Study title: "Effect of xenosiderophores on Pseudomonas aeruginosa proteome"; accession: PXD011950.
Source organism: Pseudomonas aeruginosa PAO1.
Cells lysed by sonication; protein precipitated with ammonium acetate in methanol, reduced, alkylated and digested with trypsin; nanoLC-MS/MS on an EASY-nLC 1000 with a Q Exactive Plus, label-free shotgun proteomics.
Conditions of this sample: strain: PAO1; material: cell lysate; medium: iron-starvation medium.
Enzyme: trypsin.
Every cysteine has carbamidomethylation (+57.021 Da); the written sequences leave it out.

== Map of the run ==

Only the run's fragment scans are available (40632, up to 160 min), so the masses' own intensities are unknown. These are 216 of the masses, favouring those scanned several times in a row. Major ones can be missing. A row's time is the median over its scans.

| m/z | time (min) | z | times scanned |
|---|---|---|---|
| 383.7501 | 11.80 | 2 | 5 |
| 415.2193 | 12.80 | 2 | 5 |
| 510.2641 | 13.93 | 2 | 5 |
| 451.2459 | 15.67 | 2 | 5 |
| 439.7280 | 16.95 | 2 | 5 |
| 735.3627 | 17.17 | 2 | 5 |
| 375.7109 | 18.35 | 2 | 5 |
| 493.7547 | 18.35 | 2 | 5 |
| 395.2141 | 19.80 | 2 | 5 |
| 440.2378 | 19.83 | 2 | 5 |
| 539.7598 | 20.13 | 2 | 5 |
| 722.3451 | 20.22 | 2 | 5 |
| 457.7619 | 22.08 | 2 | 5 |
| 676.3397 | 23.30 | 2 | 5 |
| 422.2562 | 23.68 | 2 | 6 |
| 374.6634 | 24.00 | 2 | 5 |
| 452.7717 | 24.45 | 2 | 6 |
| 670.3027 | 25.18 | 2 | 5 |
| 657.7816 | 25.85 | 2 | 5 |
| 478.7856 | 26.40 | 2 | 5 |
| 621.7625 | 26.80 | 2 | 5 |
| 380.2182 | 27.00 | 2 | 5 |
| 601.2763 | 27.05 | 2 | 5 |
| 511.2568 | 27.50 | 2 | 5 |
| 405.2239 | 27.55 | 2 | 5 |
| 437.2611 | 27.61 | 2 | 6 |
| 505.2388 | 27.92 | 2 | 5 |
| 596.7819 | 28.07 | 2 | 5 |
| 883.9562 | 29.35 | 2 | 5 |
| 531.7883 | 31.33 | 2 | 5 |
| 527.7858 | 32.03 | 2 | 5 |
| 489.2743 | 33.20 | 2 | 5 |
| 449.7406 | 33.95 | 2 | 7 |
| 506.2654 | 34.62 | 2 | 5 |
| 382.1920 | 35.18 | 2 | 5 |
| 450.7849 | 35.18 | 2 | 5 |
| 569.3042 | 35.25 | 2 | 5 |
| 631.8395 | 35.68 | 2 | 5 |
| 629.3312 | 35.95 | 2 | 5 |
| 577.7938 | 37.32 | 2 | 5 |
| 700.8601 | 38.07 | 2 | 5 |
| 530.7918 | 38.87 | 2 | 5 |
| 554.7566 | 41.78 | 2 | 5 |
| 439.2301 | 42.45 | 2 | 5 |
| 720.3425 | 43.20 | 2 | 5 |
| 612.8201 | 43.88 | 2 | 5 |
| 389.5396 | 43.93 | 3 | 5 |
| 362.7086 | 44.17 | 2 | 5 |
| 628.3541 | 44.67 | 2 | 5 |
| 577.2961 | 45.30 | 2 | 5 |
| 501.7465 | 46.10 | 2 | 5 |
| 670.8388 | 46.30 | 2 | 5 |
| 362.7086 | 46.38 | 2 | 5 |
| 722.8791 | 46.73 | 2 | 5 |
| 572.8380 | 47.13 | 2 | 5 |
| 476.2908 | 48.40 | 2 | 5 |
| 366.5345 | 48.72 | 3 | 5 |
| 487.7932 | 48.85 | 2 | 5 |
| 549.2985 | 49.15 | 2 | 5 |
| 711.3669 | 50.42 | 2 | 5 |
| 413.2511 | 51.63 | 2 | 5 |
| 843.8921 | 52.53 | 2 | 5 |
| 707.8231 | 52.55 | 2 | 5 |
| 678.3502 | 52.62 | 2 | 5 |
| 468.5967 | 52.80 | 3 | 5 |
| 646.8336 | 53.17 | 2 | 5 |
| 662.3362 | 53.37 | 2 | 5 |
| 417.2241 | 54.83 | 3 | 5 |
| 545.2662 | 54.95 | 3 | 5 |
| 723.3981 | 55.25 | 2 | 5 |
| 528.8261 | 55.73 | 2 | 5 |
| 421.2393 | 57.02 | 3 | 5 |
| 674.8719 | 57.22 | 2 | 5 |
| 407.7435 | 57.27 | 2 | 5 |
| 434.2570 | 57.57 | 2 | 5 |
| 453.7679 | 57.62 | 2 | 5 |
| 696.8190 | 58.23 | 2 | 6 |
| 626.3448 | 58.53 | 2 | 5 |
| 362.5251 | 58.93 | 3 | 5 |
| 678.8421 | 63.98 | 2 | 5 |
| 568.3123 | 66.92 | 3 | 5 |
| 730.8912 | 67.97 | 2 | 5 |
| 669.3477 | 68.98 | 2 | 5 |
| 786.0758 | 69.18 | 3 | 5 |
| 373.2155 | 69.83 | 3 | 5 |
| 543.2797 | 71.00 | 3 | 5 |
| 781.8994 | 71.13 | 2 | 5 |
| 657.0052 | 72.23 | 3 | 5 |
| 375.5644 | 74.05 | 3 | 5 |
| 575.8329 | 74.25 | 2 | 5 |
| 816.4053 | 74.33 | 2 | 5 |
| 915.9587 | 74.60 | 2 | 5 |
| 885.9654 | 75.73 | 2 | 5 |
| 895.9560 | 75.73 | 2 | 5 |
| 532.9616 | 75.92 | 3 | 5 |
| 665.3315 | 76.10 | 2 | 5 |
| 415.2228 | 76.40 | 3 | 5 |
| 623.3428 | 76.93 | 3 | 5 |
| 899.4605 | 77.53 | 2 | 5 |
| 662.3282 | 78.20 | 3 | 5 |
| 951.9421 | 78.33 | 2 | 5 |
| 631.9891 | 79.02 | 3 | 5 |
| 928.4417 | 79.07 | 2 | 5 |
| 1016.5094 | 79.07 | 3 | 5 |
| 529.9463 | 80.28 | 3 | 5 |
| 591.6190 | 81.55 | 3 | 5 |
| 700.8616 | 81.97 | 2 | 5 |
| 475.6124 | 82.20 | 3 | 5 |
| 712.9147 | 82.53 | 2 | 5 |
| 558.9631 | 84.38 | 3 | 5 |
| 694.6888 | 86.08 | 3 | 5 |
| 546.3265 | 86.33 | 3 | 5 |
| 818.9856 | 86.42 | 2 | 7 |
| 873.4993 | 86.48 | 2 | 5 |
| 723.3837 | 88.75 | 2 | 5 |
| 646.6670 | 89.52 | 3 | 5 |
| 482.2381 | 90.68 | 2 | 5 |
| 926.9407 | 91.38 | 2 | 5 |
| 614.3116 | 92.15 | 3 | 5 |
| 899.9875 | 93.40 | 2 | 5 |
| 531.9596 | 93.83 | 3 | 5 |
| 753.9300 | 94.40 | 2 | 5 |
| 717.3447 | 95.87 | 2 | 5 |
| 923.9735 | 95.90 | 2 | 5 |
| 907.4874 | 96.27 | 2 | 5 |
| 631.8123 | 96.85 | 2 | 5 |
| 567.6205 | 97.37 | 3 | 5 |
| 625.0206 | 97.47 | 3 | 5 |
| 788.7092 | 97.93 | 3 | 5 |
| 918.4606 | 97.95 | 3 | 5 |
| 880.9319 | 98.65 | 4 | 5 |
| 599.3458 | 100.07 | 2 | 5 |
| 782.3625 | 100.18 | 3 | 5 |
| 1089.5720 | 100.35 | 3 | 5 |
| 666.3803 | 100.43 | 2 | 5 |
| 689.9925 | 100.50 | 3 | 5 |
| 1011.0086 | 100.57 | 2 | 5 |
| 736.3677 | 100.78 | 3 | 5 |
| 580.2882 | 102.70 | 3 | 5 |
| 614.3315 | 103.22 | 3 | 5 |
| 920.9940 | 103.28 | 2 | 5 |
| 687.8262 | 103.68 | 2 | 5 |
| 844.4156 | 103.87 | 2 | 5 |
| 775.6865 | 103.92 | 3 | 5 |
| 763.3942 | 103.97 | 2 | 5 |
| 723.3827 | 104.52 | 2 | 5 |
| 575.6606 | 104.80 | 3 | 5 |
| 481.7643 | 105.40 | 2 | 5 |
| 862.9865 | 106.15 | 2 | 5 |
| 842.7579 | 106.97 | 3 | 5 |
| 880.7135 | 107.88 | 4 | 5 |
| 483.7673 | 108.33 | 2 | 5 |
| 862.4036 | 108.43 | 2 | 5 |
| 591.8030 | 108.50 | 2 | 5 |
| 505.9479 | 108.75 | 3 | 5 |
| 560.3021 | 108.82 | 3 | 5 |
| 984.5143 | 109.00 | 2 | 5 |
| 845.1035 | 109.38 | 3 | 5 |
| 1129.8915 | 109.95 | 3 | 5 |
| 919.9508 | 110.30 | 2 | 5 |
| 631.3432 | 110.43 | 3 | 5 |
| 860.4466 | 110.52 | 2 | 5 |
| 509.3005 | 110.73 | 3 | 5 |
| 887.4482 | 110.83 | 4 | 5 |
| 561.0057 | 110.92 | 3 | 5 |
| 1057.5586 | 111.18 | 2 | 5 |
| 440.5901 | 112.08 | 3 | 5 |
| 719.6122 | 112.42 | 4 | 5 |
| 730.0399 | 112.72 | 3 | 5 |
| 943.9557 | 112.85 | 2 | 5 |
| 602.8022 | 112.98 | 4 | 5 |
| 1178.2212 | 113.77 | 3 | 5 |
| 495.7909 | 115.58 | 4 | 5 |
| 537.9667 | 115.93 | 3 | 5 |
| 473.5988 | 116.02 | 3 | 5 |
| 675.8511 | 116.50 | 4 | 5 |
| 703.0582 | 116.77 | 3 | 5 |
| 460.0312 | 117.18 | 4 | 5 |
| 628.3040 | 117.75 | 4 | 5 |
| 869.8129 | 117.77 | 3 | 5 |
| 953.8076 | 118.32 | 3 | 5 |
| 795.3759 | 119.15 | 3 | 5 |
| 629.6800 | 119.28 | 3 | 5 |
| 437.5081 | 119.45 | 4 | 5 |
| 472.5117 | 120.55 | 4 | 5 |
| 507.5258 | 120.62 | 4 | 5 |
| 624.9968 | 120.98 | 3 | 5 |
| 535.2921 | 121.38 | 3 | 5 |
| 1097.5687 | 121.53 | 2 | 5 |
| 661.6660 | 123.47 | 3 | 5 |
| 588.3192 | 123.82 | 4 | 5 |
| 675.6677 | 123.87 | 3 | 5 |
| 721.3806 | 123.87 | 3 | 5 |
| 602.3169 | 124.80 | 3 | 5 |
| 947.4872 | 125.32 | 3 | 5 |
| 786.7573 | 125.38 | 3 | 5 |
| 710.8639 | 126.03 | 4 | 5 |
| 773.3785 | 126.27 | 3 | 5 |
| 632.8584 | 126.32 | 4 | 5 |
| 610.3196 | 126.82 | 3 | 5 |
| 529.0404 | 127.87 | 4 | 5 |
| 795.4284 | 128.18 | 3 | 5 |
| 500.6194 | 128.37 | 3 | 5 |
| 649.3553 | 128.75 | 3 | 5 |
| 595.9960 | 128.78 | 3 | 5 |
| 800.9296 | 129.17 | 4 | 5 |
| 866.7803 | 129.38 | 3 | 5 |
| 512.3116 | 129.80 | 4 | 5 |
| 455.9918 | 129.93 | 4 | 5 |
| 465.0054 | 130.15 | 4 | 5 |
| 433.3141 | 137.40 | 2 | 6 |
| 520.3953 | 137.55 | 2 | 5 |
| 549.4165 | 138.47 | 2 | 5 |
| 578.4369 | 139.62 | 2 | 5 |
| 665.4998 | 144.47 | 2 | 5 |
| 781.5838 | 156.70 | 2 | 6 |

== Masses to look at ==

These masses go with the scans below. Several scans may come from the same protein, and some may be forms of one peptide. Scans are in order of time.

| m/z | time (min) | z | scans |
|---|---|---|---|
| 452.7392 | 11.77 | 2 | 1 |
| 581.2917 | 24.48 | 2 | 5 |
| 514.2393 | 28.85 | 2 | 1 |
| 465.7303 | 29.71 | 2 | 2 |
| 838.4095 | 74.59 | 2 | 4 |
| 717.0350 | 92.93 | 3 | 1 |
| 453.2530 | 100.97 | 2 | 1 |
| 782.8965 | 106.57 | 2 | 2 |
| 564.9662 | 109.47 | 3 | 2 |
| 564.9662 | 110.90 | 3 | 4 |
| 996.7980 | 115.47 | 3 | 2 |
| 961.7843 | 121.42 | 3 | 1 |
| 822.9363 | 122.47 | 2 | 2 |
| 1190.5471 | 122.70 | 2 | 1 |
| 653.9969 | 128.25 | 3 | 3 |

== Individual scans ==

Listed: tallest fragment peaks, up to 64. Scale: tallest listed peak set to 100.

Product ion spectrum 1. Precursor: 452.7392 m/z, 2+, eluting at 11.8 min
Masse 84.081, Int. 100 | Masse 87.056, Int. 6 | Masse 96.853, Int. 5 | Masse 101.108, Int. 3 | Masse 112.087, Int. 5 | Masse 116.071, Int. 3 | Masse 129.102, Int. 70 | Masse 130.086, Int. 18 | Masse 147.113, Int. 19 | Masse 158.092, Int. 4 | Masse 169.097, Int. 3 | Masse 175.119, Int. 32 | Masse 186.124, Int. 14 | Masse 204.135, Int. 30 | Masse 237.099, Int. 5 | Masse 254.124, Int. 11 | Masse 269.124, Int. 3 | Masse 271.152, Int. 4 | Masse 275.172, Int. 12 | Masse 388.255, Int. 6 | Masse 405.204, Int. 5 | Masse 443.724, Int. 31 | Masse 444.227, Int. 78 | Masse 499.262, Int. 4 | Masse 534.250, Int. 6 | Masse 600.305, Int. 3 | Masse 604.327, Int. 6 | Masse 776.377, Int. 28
First choice: KGDSELAGK
Certainty: very strong, 99%
From: L-arginine-binding protein (aotJ, G3XD47)
Marked peaks:
y1 147.113
y2 204.135
y3 275.172
y4 388.255
y6 604.327
y8 776.377
b2 186.124
y1-H2O 129.102
y1-NH3 130.086
b2-NH3 169.097
a1 101.108
parent-NH3^2 444.227
immonium K-NH3 84.081

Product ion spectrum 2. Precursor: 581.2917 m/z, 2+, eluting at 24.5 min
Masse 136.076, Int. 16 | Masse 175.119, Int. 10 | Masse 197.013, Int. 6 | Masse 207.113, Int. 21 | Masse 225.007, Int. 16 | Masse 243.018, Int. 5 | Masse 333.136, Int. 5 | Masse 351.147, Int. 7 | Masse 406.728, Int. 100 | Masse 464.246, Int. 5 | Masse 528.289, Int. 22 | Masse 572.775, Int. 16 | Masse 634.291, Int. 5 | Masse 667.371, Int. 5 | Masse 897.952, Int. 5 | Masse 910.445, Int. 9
First choice: YADGARPANAR
Certainty: strong, 90%
From: Protein tas (PA4434, Q9HVY1)
Marked peaks:
y1 175.119
y5 528.289
y8^2 406.728
y9^2 464.246
b6 634.291
y9-NH3 910.445
a2 207.113
parent-NH3^2 572.775
immonium Y 136.076

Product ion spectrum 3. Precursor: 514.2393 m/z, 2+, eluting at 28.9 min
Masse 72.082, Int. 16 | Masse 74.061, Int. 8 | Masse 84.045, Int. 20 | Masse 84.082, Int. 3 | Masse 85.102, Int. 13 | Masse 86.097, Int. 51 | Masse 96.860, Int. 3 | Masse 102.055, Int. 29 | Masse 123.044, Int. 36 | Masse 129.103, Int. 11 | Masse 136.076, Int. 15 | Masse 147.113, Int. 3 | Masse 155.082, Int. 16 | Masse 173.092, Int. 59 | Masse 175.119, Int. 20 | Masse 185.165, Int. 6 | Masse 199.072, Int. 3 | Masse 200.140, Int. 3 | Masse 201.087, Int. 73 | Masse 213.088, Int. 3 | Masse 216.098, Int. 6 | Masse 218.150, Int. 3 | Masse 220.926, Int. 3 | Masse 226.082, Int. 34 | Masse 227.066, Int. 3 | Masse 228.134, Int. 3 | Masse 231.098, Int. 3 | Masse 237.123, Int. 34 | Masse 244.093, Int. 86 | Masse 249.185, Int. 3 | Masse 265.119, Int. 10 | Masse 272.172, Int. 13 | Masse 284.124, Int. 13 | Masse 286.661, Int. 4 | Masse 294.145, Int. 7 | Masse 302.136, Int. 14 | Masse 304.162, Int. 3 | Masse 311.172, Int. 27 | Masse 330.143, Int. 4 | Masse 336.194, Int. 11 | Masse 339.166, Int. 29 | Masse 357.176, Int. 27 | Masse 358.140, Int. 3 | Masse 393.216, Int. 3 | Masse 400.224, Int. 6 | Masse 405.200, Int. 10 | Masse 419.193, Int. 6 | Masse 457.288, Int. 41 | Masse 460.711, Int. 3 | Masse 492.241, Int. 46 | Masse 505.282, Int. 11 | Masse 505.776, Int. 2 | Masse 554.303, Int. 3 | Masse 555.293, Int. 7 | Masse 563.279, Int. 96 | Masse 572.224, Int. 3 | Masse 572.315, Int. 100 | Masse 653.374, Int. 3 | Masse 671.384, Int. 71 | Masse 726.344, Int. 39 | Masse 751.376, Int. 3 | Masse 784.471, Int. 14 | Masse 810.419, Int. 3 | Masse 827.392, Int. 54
First choice: AETYASTER
Certainty: very strong, 99%
From: Protein tas (PA4434, Q9HVY1)
Marked peaks:
y1 175.119
y2 304.162
y4 492.241
y5 563.279
y6 726.344
y7 827.392
b2 201.087
b3 302.136
b3-H2O 284.124
a2 173.092
immonium T 74.061
immonium E-H2O 84.045
immonium E 102.055
immonium Y 136.076

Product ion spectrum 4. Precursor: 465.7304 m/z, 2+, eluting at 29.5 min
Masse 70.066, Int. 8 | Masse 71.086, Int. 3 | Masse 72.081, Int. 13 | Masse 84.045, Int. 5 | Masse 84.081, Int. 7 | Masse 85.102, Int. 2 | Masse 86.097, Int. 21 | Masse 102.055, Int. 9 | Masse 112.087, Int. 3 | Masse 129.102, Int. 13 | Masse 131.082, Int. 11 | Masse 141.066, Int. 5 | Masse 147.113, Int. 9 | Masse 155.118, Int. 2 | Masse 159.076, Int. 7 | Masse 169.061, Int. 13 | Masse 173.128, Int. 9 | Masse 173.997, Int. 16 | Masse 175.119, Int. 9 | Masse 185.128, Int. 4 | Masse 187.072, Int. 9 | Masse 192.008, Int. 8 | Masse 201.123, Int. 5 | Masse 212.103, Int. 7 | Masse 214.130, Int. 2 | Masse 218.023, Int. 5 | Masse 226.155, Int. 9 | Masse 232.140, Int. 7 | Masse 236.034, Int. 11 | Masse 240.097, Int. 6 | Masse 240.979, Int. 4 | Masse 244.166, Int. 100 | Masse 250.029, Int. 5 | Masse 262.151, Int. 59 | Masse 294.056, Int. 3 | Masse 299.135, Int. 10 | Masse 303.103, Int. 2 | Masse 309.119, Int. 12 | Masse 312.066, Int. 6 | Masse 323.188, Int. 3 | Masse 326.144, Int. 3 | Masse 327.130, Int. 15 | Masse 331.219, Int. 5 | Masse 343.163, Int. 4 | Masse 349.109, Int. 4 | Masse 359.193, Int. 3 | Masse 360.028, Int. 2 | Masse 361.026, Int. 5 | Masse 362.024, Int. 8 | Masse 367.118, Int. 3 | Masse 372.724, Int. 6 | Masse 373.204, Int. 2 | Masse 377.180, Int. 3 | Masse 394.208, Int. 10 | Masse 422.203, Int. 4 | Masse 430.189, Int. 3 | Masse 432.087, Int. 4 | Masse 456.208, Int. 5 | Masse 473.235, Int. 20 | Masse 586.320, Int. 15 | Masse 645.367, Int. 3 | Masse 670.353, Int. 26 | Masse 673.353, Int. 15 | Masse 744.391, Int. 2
First choice: EGASLNDPK
Certainty: very strong, 99%
From: L-arginine-binding protein (aotJ, G3XD47)
Marked peaks:
y1 147.113
y2 244.166
y3 359.193
y4 473.235
y5 586.320
y6 673.353
y7 744.391
b2 187.072
y1-H2O 129.102
y2-H2O 226.155
y4-NH3 456.208
b2-H2O 169.061
b3-H2O 240.097
b4-H2O 327.130
a1 102.055
a2 159.076
int SL-CO 173.128
int SL 201.123
int LND 343.163
immonium P 70.066
immonium E-H2O 84.045
immonium K-NH3 84.081
immonium L/I 86.097

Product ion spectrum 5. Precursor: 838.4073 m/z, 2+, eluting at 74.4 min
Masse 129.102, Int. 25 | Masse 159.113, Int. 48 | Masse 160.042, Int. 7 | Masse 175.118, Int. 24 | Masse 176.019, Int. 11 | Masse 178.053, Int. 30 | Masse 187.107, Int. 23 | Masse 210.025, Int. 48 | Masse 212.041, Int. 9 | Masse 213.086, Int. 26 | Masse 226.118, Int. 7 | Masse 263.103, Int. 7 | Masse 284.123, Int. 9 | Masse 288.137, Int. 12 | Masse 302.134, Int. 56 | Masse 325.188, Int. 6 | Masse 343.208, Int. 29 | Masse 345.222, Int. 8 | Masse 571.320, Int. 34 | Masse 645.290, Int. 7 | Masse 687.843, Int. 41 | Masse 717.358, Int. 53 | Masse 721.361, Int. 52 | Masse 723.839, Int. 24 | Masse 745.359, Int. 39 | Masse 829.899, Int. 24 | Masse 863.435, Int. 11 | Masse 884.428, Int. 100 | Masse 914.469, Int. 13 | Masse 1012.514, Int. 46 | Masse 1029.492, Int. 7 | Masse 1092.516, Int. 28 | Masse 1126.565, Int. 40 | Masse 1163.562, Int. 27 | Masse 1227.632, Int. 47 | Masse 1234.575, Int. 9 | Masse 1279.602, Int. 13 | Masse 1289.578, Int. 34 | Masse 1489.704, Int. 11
First choice: SVDFTNKYYNTPAR
Certainty: very strong, 99%
From: L-arginine-binding protein (aotJ, G3XD47)
Marked peaks:
y1 175.118
y3 343.208
y6 721.361
y7 884.428
y8 1012.514
y9 1126.565
y11^2 687.843
y12 1489.704
y12^2 745.359
b2 187.107
b3 302.134
b3-H2O 284.123
a2 159.113
parent-NH3^2 829.899
int DF 263.103

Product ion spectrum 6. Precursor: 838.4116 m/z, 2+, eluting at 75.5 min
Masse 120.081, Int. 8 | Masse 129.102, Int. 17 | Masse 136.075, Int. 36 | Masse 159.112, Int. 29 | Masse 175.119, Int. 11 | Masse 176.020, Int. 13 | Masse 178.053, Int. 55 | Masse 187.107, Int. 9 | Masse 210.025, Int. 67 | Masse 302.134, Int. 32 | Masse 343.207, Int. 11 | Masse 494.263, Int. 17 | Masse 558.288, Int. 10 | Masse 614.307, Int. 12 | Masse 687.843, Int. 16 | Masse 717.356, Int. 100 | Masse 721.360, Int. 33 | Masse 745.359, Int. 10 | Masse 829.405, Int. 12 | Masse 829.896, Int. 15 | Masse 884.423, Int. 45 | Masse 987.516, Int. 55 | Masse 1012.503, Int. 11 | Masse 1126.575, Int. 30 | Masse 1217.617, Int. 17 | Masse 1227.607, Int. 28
The same precursor as scan 5. The peaks in common include scan 5's b3, y1, y3, y6, y7, y9, y11^2 and y12^2.
First choice: SVDFTNKYYNTPAR
Certainty: very strong, 99%
From: L-arginine-binding protein (aotJ, G3XD47)
Marked peaks:
y1 175.119
y3 343.207
y6 721.360
y7 884.423
y9 1126.575
y10 1227.607
y10^2 614.307
y11^2 687.843
y12^2 745.359
b2 187.107
b3 302.134
a2 159.112
parent-H2O^2 829.405
parent-NH3^2 829.896
immonium F 120.081
immonium Y 136.075

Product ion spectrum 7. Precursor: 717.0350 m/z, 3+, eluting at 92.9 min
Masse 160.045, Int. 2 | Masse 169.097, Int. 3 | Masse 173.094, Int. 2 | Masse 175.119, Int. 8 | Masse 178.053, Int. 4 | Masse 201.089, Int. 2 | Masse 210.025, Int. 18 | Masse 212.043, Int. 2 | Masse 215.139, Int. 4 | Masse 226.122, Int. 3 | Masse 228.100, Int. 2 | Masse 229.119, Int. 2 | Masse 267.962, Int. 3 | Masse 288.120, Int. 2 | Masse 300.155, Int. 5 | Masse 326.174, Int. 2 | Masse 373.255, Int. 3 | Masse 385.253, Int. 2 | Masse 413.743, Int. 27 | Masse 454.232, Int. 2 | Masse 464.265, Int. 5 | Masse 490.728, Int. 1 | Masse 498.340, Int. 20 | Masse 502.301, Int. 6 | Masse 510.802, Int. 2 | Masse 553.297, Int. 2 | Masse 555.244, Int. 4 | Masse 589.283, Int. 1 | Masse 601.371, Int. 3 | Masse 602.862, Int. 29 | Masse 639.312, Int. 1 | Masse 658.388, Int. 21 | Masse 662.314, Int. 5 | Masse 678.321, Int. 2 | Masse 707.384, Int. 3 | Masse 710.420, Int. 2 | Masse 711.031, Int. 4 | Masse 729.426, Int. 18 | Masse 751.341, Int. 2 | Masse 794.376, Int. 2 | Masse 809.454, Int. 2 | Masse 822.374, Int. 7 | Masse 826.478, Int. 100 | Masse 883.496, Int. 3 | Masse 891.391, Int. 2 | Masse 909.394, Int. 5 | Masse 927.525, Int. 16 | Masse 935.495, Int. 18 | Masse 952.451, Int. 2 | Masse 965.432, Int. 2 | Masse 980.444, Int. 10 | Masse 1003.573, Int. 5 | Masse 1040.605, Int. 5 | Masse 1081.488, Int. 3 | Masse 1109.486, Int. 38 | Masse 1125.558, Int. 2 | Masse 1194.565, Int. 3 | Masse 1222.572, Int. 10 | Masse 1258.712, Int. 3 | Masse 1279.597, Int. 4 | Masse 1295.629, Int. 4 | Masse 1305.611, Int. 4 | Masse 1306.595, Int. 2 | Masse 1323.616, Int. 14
First choice: GSTADRYASAELTPAGVEVVR
Certainty: very strong, 99%
From: L-arginine-binding protein (aotJ, G3XD47)
Marked peaks:
y1 175.119
y3 373.255
y4 502.301
y5 601.371
y6 658.388
y7 729.426
y8 826.478
y8^2 413.743
y9 927.525
y9^2 464.265
y10 1040.605
b7 751.341
b8 822.374
b10 980.444
b10^2 490.728
b11 1109.486
b11^2 555.244
b12 1222.572
b13 1323.616
b13^2 662.314
y8-NH3 809.454
b3-H2O 228.100
b9-H2O 891.391
b13-H2O 1305.611
b13-NH3 1306.595
a8 794.376
a10 952.451
a11 1081.488
a13 1295.629
parent-H2O^3 711.031
int PA 169.097
int TA 173.094
int LT 215.139
int TAD 288.120
int PAGVE 454.232
int PAGVEV 553.297
Apparently also in the isolation window: LDALPGRPDLPLR, charge 2, m/z 716.92; its peaks: b2 229.119, b3 300.155, y3 385.253, y4 498.340, y6 710.420, b9 935.495, b12 1258.712

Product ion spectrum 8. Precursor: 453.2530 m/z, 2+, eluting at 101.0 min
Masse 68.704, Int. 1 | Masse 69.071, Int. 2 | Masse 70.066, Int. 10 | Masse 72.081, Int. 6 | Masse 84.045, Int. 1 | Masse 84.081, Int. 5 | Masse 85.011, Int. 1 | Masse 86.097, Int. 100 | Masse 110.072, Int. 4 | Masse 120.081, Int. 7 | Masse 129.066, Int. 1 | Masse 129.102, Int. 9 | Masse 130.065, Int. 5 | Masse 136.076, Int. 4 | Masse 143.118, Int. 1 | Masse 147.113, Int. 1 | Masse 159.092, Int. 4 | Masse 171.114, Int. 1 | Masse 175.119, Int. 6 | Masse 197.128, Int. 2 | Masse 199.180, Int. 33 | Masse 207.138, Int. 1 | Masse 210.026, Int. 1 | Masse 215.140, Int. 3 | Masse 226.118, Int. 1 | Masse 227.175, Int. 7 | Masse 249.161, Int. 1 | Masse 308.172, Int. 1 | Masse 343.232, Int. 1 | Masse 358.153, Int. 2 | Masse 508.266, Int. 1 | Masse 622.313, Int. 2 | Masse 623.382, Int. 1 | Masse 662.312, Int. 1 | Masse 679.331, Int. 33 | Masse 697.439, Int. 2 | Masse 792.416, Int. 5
First choice: IIGNWFR
Certainty: very strong, 99%
From: Protein tas (PA4434, Q9HVY1)
Marked peaks:
y1 175.119
y3 508.266
y4 622.313
y5 679.331
y6 792.416
b2 227.175
a2 199.180
int IG-CO 143.118
int IG 171.114
int GNW 358.153
immonium L/I 86.097
immonium F 120.081
immonium W 159.092

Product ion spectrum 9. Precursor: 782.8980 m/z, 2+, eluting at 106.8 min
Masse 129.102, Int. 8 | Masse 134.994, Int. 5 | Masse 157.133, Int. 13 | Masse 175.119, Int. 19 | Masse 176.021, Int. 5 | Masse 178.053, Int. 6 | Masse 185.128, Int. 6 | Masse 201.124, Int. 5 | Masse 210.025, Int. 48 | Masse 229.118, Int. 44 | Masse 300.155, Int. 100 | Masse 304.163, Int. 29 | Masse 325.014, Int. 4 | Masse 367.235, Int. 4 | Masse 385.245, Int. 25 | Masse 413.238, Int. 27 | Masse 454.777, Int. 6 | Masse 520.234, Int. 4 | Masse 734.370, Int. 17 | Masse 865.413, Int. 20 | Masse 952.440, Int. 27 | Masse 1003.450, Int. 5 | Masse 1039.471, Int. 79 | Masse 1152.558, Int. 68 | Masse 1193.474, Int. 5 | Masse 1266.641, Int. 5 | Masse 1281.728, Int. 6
First choice: IDAILSSMTITDER
Certainty: very strong, 99%
From: L-arginine-binding protein (aotJ, G3XD47)
Marked peaks:
y1 175.119
y2 304.163
y4 520.234
y6 734.370
y7 865.413
y8 952.440
y9 1039.471
y10 1152.558
b2 229.118
b3 300.155
b4 413.238
a2 201.124
a4 385.245
int AI-CO 157.133
int AI 185.128

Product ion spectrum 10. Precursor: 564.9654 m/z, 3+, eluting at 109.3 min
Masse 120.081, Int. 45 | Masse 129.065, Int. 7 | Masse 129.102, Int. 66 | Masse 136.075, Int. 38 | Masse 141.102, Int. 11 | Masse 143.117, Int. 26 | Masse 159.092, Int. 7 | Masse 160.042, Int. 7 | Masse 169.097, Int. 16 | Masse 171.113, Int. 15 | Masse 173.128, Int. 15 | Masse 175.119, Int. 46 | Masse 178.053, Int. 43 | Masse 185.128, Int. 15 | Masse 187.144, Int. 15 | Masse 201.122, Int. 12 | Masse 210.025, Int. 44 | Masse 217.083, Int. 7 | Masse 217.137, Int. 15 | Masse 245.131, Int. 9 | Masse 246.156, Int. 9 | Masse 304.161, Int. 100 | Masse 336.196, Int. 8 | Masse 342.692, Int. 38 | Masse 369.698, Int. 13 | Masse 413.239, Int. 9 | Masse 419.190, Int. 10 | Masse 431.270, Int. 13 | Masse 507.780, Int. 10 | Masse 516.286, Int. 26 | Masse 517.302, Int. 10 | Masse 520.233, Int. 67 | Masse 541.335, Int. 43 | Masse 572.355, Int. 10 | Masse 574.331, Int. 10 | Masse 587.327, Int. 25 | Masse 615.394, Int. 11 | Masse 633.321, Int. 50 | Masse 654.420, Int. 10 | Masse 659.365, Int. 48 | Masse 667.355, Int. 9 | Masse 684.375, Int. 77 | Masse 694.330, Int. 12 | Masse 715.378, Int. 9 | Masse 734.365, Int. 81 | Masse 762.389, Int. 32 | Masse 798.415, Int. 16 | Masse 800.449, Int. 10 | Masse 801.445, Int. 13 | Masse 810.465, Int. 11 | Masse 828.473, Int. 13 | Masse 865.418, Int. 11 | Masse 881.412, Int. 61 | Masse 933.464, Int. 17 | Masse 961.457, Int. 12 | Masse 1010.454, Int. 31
Relative to scan 9, this peptide measures about 128.09 Da heavier. The peaks in common include scan 9's y1, y2, y4, y6 and y7. Shifted by that mass: that scan's b4 to 541.335 (b5 here).
First choice: KIDAILSSMTITDER
Certainty: very strong, 99%
From: L-arginine-binding protein (aotJ, G3XD47)
Marked peaks:
y1 175.119
y2 304.161
y3 419.190
y4 520.233
y5 633.321
y6 734.365
y7 865.418
b5 541.335
b6 654.420
b8 828.473
b11^2 587.327
b8-H2O 810.465
int IDAI 413.239

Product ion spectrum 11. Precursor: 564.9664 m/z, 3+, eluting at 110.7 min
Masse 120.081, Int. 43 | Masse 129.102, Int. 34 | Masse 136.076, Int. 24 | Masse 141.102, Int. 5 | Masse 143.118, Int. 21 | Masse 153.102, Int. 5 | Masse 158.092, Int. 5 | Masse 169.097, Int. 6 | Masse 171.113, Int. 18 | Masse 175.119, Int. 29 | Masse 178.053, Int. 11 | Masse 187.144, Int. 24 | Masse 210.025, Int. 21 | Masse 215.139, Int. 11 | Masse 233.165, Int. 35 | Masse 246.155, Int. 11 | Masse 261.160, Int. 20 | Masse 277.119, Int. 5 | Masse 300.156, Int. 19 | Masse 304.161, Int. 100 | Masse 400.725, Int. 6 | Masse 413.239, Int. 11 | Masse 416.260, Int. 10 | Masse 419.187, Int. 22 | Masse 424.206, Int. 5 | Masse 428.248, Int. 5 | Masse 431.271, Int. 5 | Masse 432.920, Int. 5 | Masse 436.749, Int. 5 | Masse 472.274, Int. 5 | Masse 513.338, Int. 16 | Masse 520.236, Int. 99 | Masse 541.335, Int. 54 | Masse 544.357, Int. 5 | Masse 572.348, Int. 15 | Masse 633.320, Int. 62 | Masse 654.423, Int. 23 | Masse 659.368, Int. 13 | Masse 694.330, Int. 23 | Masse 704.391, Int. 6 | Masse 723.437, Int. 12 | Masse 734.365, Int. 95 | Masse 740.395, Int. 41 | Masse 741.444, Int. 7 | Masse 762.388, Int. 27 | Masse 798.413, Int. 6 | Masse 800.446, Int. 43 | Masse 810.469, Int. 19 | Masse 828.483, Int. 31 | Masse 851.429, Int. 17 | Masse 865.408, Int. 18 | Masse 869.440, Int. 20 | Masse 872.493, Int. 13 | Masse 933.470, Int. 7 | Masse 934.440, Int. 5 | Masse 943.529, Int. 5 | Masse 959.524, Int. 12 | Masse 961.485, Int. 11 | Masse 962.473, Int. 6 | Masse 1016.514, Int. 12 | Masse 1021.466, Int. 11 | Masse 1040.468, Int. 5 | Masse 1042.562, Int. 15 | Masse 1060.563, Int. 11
The same precursor as scan 10. The peaks in common include that scan's b8, y1, y2, y3, y4, y5, y6 and y7.
First choice: KIDAILSSMTITDER
Certainty: very strong, 99%
From: L-arginine-binding protein (aotJ, G3XD47)
Marked peaks:
y1 175.119
y2 304.161
y3 419.187
y4 520.236
y5 633.320
y6 734.365
y7 865.408
b4 428.248
b5 541.335
b6 654.423
b7 741.444
b8 828.483
b9 959.524
b10 1060.563
y1-NH3 158.092
y7-H2O^2 424.206
y8-H2O 934.440
y9-H2O 1021.466
b7-H2O 723.437
b8-H2O 810.469
b10-H2O 1042.562
a5 513.338
int TI-CO 187.144
int TI 215.139
int IDA 300.156
int IDAI 413.239

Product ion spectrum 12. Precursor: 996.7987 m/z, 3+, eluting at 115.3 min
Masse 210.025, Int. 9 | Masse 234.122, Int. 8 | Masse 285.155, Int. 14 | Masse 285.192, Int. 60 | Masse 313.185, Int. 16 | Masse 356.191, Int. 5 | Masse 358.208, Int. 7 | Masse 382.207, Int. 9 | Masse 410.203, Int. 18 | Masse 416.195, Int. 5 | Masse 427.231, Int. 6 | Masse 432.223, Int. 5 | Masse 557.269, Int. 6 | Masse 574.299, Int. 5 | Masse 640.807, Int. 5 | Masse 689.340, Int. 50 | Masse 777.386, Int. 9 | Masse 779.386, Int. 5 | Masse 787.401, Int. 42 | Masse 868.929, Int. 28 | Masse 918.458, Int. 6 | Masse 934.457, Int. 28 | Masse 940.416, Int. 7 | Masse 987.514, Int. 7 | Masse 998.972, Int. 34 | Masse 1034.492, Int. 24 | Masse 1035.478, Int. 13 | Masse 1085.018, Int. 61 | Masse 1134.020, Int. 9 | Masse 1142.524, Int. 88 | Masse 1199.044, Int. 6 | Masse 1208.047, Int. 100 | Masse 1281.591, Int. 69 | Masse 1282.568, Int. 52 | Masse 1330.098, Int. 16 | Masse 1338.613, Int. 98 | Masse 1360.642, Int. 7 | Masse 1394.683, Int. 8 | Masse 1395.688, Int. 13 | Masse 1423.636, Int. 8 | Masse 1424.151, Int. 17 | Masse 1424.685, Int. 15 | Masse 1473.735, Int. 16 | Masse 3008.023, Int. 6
First choice: AAGINFMDTAEMYPVPPRAETYASTER
Certainty: very strong, 99%
From: Protein tas (PA4434, Q9HVY1)
Marked peaks:
y11^2 640.807
y12^2 689.340
y14^2 787.401
y15^2 868.929
y16^2 934.457
y17^2 998.972
y18^2 1034.492
y19^2 1085.018
y20^2 1142.524
y21^2 1208.047
y22^2 1281.591
y23^2 1338.613
y25^2 1423.636
b4 313.185
b5 427.231
b6 574.299
y12-NH3 1360.642
y20-NH3^2 1134.020
y21-H2O^2 1199.044
y23-NH3^2 1330.098
b5-NH3 410.203
b6-NH3 557.269
a4 285.192
int GIN 285.155
int AGIN 356.191
int GINF 432.223

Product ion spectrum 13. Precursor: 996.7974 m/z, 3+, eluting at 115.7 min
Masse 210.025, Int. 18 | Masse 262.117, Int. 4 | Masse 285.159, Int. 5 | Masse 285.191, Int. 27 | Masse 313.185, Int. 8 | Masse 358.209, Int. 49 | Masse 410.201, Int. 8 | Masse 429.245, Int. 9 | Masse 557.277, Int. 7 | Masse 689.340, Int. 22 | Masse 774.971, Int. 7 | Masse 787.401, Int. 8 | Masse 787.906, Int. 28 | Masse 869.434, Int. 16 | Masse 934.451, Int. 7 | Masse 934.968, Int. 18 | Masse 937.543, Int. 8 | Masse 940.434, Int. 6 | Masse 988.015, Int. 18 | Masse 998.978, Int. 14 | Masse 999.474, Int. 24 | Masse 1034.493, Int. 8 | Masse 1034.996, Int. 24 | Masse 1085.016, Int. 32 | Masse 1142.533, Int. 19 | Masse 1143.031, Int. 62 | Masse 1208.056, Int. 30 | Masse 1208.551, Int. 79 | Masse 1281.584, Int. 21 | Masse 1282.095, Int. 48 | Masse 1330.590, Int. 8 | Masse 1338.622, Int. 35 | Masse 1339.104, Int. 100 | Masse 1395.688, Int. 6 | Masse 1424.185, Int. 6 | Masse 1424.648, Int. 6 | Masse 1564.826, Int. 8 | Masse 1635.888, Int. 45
Same precursor as scan 12 and at about the same time. Shared peaks include that scan's y14^2, y16^2, y17^2, y18^2, y19^2, y20^2, y21^2 and y22^2.
First choice: AAGINFMDTAEMYPVPPRAETYASTER
Certainty: strong, 90%
From: Protein tas (PA4434, Q9HVY1)
Marked peaks:
y12^2 689.340
y14^2 787.401
y16^2 934.451
y17^2 998.978
y18^2 1034.493
y19^2 1085.016
y20^2 1142.533
y21^2 1208.056
y22^2 1281.584
b4 313.185
b5-NH3 410.201
b6-NH3 557.277
a4 285.191
y17^2 M+1 999.474
y21^2 M+1 1208.551
y22^2 M+1 1282.095

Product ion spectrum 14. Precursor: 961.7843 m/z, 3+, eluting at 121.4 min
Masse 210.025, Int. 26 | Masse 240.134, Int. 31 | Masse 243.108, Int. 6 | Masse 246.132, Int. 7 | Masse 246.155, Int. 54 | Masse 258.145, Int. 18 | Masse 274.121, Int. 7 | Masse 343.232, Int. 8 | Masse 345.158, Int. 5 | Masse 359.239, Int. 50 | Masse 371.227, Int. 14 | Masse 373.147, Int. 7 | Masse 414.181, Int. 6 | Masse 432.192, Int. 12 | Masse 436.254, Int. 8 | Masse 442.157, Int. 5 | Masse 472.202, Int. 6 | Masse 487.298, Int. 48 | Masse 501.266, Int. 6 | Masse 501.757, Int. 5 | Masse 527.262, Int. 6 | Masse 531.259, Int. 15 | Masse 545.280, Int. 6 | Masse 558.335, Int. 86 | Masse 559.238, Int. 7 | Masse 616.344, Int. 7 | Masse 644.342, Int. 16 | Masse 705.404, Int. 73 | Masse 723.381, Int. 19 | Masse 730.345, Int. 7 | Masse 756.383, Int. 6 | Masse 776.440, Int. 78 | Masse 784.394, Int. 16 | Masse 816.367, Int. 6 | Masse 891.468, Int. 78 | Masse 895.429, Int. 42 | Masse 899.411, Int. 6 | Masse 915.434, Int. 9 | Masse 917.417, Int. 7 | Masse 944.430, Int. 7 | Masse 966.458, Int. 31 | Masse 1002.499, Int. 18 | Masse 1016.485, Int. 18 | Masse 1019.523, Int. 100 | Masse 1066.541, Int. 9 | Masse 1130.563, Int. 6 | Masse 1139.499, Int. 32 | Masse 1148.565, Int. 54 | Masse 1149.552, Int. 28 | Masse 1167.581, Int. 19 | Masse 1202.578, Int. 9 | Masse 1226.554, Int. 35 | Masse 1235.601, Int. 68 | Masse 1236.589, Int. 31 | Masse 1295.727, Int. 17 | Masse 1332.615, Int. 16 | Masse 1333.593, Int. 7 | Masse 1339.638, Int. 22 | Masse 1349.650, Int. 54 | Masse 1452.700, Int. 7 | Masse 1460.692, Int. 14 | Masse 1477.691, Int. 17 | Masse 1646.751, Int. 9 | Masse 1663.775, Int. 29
First choice: VSALCLGTMTWGEQNSEQDAFAQIAR
Certainty: very strong, 99%
From: Protein tas (PA4434, Q9HVY1)
Marked peaks:
y2 246.155
y3 359.239
y4 487.298
y5 558.335
y6 705.404
y7 776.440
y8 891.468
y9 1019.523
y10 1148.565
y11 1235.601
y12 1349.650
y13 1477.691
y15 1663.775
b3 258.145
b4 371.227
b5 531.259
b6 644.342
y9-NH3 1002.499
y9-H2O^2 501.266
y9-NH3^2 501.757
y10-H2O 1130.563
y12-NH3 1332.615
y13-H2O^2 730.345
y15-NH3 1646.751
b3-H2O 240.134
b8-H2O 784.394
b9-H2O 915.434
b10-H2O 1016.485
b11-H2O 1202.578
a4 343.232
a6 616.344
int QN 243.108
int LC 274.121
int ALC 345.158
int SALC 432.192

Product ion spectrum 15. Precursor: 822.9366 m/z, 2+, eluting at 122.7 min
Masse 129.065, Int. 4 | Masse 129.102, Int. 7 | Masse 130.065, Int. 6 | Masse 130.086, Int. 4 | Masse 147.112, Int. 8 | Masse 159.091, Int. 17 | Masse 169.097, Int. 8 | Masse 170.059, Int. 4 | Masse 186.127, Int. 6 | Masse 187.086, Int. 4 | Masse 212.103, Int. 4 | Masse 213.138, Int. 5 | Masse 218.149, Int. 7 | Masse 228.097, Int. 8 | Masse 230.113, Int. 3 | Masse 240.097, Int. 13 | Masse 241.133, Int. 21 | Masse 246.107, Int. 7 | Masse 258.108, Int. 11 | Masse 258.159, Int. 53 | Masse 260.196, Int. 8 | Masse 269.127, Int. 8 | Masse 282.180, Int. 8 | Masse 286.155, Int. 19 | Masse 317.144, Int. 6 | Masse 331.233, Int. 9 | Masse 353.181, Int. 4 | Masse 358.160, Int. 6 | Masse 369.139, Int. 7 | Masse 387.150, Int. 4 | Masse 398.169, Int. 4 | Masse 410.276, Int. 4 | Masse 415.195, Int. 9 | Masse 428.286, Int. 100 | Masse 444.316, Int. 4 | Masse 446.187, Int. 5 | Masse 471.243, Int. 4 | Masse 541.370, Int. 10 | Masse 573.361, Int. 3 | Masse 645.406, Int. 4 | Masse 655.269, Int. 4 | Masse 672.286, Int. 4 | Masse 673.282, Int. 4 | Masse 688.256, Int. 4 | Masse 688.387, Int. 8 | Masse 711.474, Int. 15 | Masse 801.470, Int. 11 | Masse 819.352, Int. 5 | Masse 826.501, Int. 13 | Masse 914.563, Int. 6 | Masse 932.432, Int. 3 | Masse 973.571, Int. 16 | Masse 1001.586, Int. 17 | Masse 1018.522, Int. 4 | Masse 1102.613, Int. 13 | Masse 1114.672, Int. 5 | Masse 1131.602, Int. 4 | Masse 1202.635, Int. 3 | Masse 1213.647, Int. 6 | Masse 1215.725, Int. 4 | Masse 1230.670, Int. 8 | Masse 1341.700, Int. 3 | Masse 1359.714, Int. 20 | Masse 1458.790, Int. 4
First choice: WVEQEFDGLIPALK
Certainty: very strong, 99%
From: L-arginine-binding protein (aotJ, G3XD47)
Marked peaks:
y1 147.112
y2 260.196
y3 331.233
y4 428.286
y5 541.370
y7 711.474
y8 826.501
y9 973.571
y10 1102.613
y11 1230.670
y12 1359.714
y13 1458.790
b2 286.155
b3 415.195
y1-H2O 129.102
y1-NH3 130.086
y4-H2O 410.276
y11-NH3 1213.647
y12-H2O 1341.700
b5-NH3 655.269
a2 258.159
int PA 169.097
int EQ-CO 230.113
int EQ-H2O 240.097
int EQ 258.108
int IPA 282.180
int EQE-H2O 369.139
int EQE 387.150
immonium W 159.091

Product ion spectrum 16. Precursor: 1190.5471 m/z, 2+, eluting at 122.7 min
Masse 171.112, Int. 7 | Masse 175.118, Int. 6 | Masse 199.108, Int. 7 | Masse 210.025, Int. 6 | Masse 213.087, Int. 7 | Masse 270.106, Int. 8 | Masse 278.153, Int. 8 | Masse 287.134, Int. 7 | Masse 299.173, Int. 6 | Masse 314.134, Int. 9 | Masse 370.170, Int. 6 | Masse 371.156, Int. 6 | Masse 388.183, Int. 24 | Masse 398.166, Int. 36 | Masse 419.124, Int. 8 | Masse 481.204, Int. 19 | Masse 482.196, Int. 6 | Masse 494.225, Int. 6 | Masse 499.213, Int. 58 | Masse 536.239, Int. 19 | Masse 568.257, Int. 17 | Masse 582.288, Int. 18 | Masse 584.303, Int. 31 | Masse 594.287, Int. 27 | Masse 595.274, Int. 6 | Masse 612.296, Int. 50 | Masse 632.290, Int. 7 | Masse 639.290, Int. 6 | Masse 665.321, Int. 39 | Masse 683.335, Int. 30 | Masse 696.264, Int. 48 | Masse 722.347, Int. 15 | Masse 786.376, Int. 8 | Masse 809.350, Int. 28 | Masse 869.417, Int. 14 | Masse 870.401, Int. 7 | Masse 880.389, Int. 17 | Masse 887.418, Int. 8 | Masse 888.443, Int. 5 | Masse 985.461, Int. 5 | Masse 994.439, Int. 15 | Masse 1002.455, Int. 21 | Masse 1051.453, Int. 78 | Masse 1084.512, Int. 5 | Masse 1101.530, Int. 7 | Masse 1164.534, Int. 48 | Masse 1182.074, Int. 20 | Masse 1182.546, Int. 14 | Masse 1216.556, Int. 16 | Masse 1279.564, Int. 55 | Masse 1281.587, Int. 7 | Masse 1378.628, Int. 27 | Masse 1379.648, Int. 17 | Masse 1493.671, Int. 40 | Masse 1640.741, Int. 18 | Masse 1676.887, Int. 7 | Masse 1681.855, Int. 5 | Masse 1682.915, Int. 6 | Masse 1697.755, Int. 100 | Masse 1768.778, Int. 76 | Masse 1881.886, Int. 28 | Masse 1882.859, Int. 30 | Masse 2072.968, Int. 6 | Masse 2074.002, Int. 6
First choice: TPDGQLAGFDVDIGNALCEEMK
Certainty: very strong, 99%
From: L-arginine-binding protein (aotJ, G3XD47)
Marked peaks:
y2 278.153
y4 536.239
y5 696.264
y6 809.350
y7 880.389
y8 994.439
y9 1051.453
y10 1164.534
y11 1279.564
y12 1378.628
y13 1493.671
y14 1640.741
y15 1697.755
y16 1768.778
y17 1881.886
b2 199.108
b3 314.134
b4 371.156
b5 499.213
b6 612.296
b7 683.335
b9 887.418
b10 1002.455
b11 1101.530
b12 1216.556
b5-H2O 481.204
b5-NH3 482.196
b6-H2O 594.287
b6-NH3 595.274
b7-H2O 665.321
b8-H2O 722.347
b9-H2O 869.417
b9-NH3 870.401
b11-NH3 1084.512
a2 171.112
a6 584.303
int PD 213.087
int PDG 270.106
int GQL 299.173
int PDGQ 398.166
int CEE 419.124
int PDGQLA 582.288

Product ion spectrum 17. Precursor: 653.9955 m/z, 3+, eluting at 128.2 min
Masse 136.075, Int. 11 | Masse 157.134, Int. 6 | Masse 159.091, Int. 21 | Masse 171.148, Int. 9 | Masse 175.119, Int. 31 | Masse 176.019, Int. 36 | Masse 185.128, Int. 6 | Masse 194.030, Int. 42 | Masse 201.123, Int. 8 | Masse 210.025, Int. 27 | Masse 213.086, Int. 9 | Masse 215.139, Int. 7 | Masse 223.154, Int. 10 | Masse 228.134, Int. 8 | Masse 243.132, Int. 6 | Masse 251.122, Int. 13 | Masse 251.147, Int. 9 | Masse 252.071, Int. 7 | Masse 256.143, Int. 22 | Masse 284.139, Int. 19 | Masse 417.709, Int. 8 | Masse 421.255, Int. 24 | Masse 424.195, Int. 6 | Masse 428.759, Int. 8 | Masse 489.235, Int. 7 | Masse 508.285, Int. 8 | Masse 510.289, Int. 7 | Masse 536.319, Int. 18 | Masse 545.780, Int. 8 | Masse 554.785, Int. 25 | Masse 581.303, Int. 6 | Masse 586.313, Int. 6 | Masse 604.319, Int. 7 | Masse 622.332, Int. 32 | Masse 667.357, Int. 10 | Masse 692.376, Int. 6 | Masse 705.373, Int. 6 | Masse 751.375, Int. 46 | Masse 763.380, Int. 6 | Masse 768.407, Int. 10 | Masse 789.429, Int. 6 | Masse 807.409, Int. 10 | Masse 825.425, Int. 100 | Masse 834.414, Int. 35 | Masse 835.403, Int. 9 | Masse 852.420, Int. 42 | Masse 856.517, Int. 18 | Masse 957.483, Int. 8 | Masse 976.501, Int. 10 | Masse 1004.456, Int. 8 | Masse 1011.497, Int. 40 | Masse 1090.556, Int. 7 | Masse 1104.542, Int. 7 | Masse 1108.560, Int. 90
First choice: HIGLSNETPWGTMTFLR
Certainty: moderate, 80%
Alternatives: HLGLSNETPWGTMTFLR (very weak, 15%)
From: Protein tas (PA4434, Q9HVY1)
Marked peaks for the first candidate:
y1 175.119
y4 536.319
y5 667.357
y6 768.407
y7 825.425
y8 1011.497
y9 1108.560
y9^2 554.785
b2 251.147
b4 421.255
b5 508.285
b6 622.332
b7 751.375
b8 852.420
y7-H2O 807.409
y9-H2O 1090.556
y9-H2O^2 545.780
b6-H2O 604.319
b8-H2O 834.414
b8-NH3 835.403
b8-H2O^2 417.709
a2 223.154
int LS 201.123
int PW-CO 256.143
int PW 284.139
immonium W 159.091

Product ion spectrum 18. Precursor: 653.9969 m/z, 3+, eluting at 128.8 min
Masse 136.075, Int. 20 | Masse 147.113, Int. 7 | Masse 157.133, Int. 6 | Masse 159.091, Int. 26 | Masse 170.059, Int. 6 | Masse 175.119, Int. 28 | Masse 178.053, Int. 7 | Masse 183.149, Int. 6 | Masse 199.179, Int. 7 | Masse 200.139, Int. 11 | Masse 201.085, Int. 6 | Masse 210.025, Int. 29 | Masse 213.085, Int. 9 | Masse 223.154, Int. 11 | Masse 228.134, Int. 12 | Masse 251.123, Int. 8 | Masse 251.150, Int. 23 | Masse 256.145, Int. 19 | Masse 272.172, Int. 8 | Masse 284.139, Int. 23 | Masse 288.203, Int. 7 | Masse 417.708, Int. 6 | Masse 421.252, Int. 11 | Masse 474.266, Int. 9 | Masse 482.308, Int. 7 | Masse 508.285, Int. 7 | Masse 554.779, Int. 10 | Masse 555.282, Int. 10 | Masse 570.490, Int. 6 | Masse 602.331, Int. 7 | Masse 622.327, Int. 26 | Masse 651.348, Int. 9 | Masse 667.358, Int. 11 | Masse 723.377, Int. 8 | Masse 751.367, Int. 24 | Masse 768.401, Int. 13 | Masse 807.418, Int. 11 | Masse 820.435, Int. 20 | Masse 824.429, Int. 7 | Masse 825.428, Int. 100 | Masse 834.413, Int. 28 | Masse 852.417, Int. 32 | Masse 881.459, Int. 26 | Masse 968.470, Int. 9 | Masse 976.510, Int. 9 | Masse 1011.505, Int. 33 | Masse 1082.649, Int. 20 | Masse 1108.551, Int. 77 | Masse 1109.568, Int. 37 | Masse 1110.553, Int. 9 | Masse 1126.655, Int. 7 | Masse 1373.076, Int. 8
First choice: HIGLSNETPWGTMTFLR
Certainty: moderate, 80%
Alternatives: HLGLSNETPWGTMTFLR (very weak, 15%)
From: Protein tas (PA4434, Q9HVY1)
Marked peaks for the first candidate:
y1 175.119
y2 288.203
y5 667.358
y6 768.401
y7 825.428
y8 1011.505
y9 1108.551
y9^2 554.779
b2 251.150
b4 421.252
b5 508.285
b6 622.327
b7 751.367
b8 852.417
y7-H2O 807.418
b8-H2O 834.413
b8-H2O^2 417.708
a2 223.154
a7 723.377
int PW-CO 256.145
int PW 284.139
immonium W 159.091
y9^2 M+1 555.282

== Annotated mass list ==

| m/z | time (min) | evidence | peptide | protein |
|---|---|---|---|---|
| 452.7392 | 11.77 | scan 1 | KGDSELAGK | aotJ |
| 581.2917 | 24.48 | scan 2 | YADGARPANAR | Protein tas (Q9HVY1) |
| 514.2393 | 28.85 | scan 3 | AETYASTER | Protein tas (Q9HVY1) |
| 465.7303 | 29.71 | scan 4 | EGASLNDPK | aotJ |
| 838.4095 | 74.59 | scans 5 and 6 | SVDFTNKYYNTPAR | aotJ |
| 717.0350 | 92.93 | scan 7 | GSTADRYASAELTPAGVEVVR | aotJ |
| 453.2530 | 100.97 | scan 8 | IIGNWFR | Protein tas (Q9HVY1) |
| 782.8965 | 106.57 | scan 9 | IDAILSSMTITDER | aotJ |
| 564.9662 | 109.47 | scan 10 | KIDAILSSMTITDER | aotJ |
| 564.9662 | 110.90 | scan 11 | KIDAILSSMTITDER | aotJ |
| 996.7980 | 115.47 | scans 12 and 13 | AAGINFMDTAEMYPVPPRAETYASTER | Protein tas (Q9HVY1) |
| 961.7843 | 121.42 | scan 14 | VSALCLGTMTWGEQNSEQDAFAQIAR | Protein tas (Q9HVY1) |
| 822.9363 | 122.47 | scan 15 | WVEQEFDGLIPALK | aotJ |
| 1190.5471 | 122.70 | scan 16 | TPDGQLAGFDVDIGNALCEEMK | aotJ |
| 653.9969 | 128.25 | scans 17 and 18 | HIGLSNETPWGTMTFLR (I or L uncertain) | Protein tas (Q9HVY1) |

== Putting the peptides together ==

- Scans 1, 4, 5, 6, 7, 9, 10, 11, 15 and 16: 8 peptides of L-arginine-binding protein (aotJ, G3XD47). These scans cover residues 41-62, 67-80, 83-97, 100-113, 118-126, 139-159 and 221-229 of its 259 residues.
- Scans 2, 3, 8, 12, 13, 14, 17 and 18: 6 peptides of Protein tas (PA4434, Q9HVY1). These scans cover residues 13-38, 41-74, 174-190 and 244-254 of its 345 residues.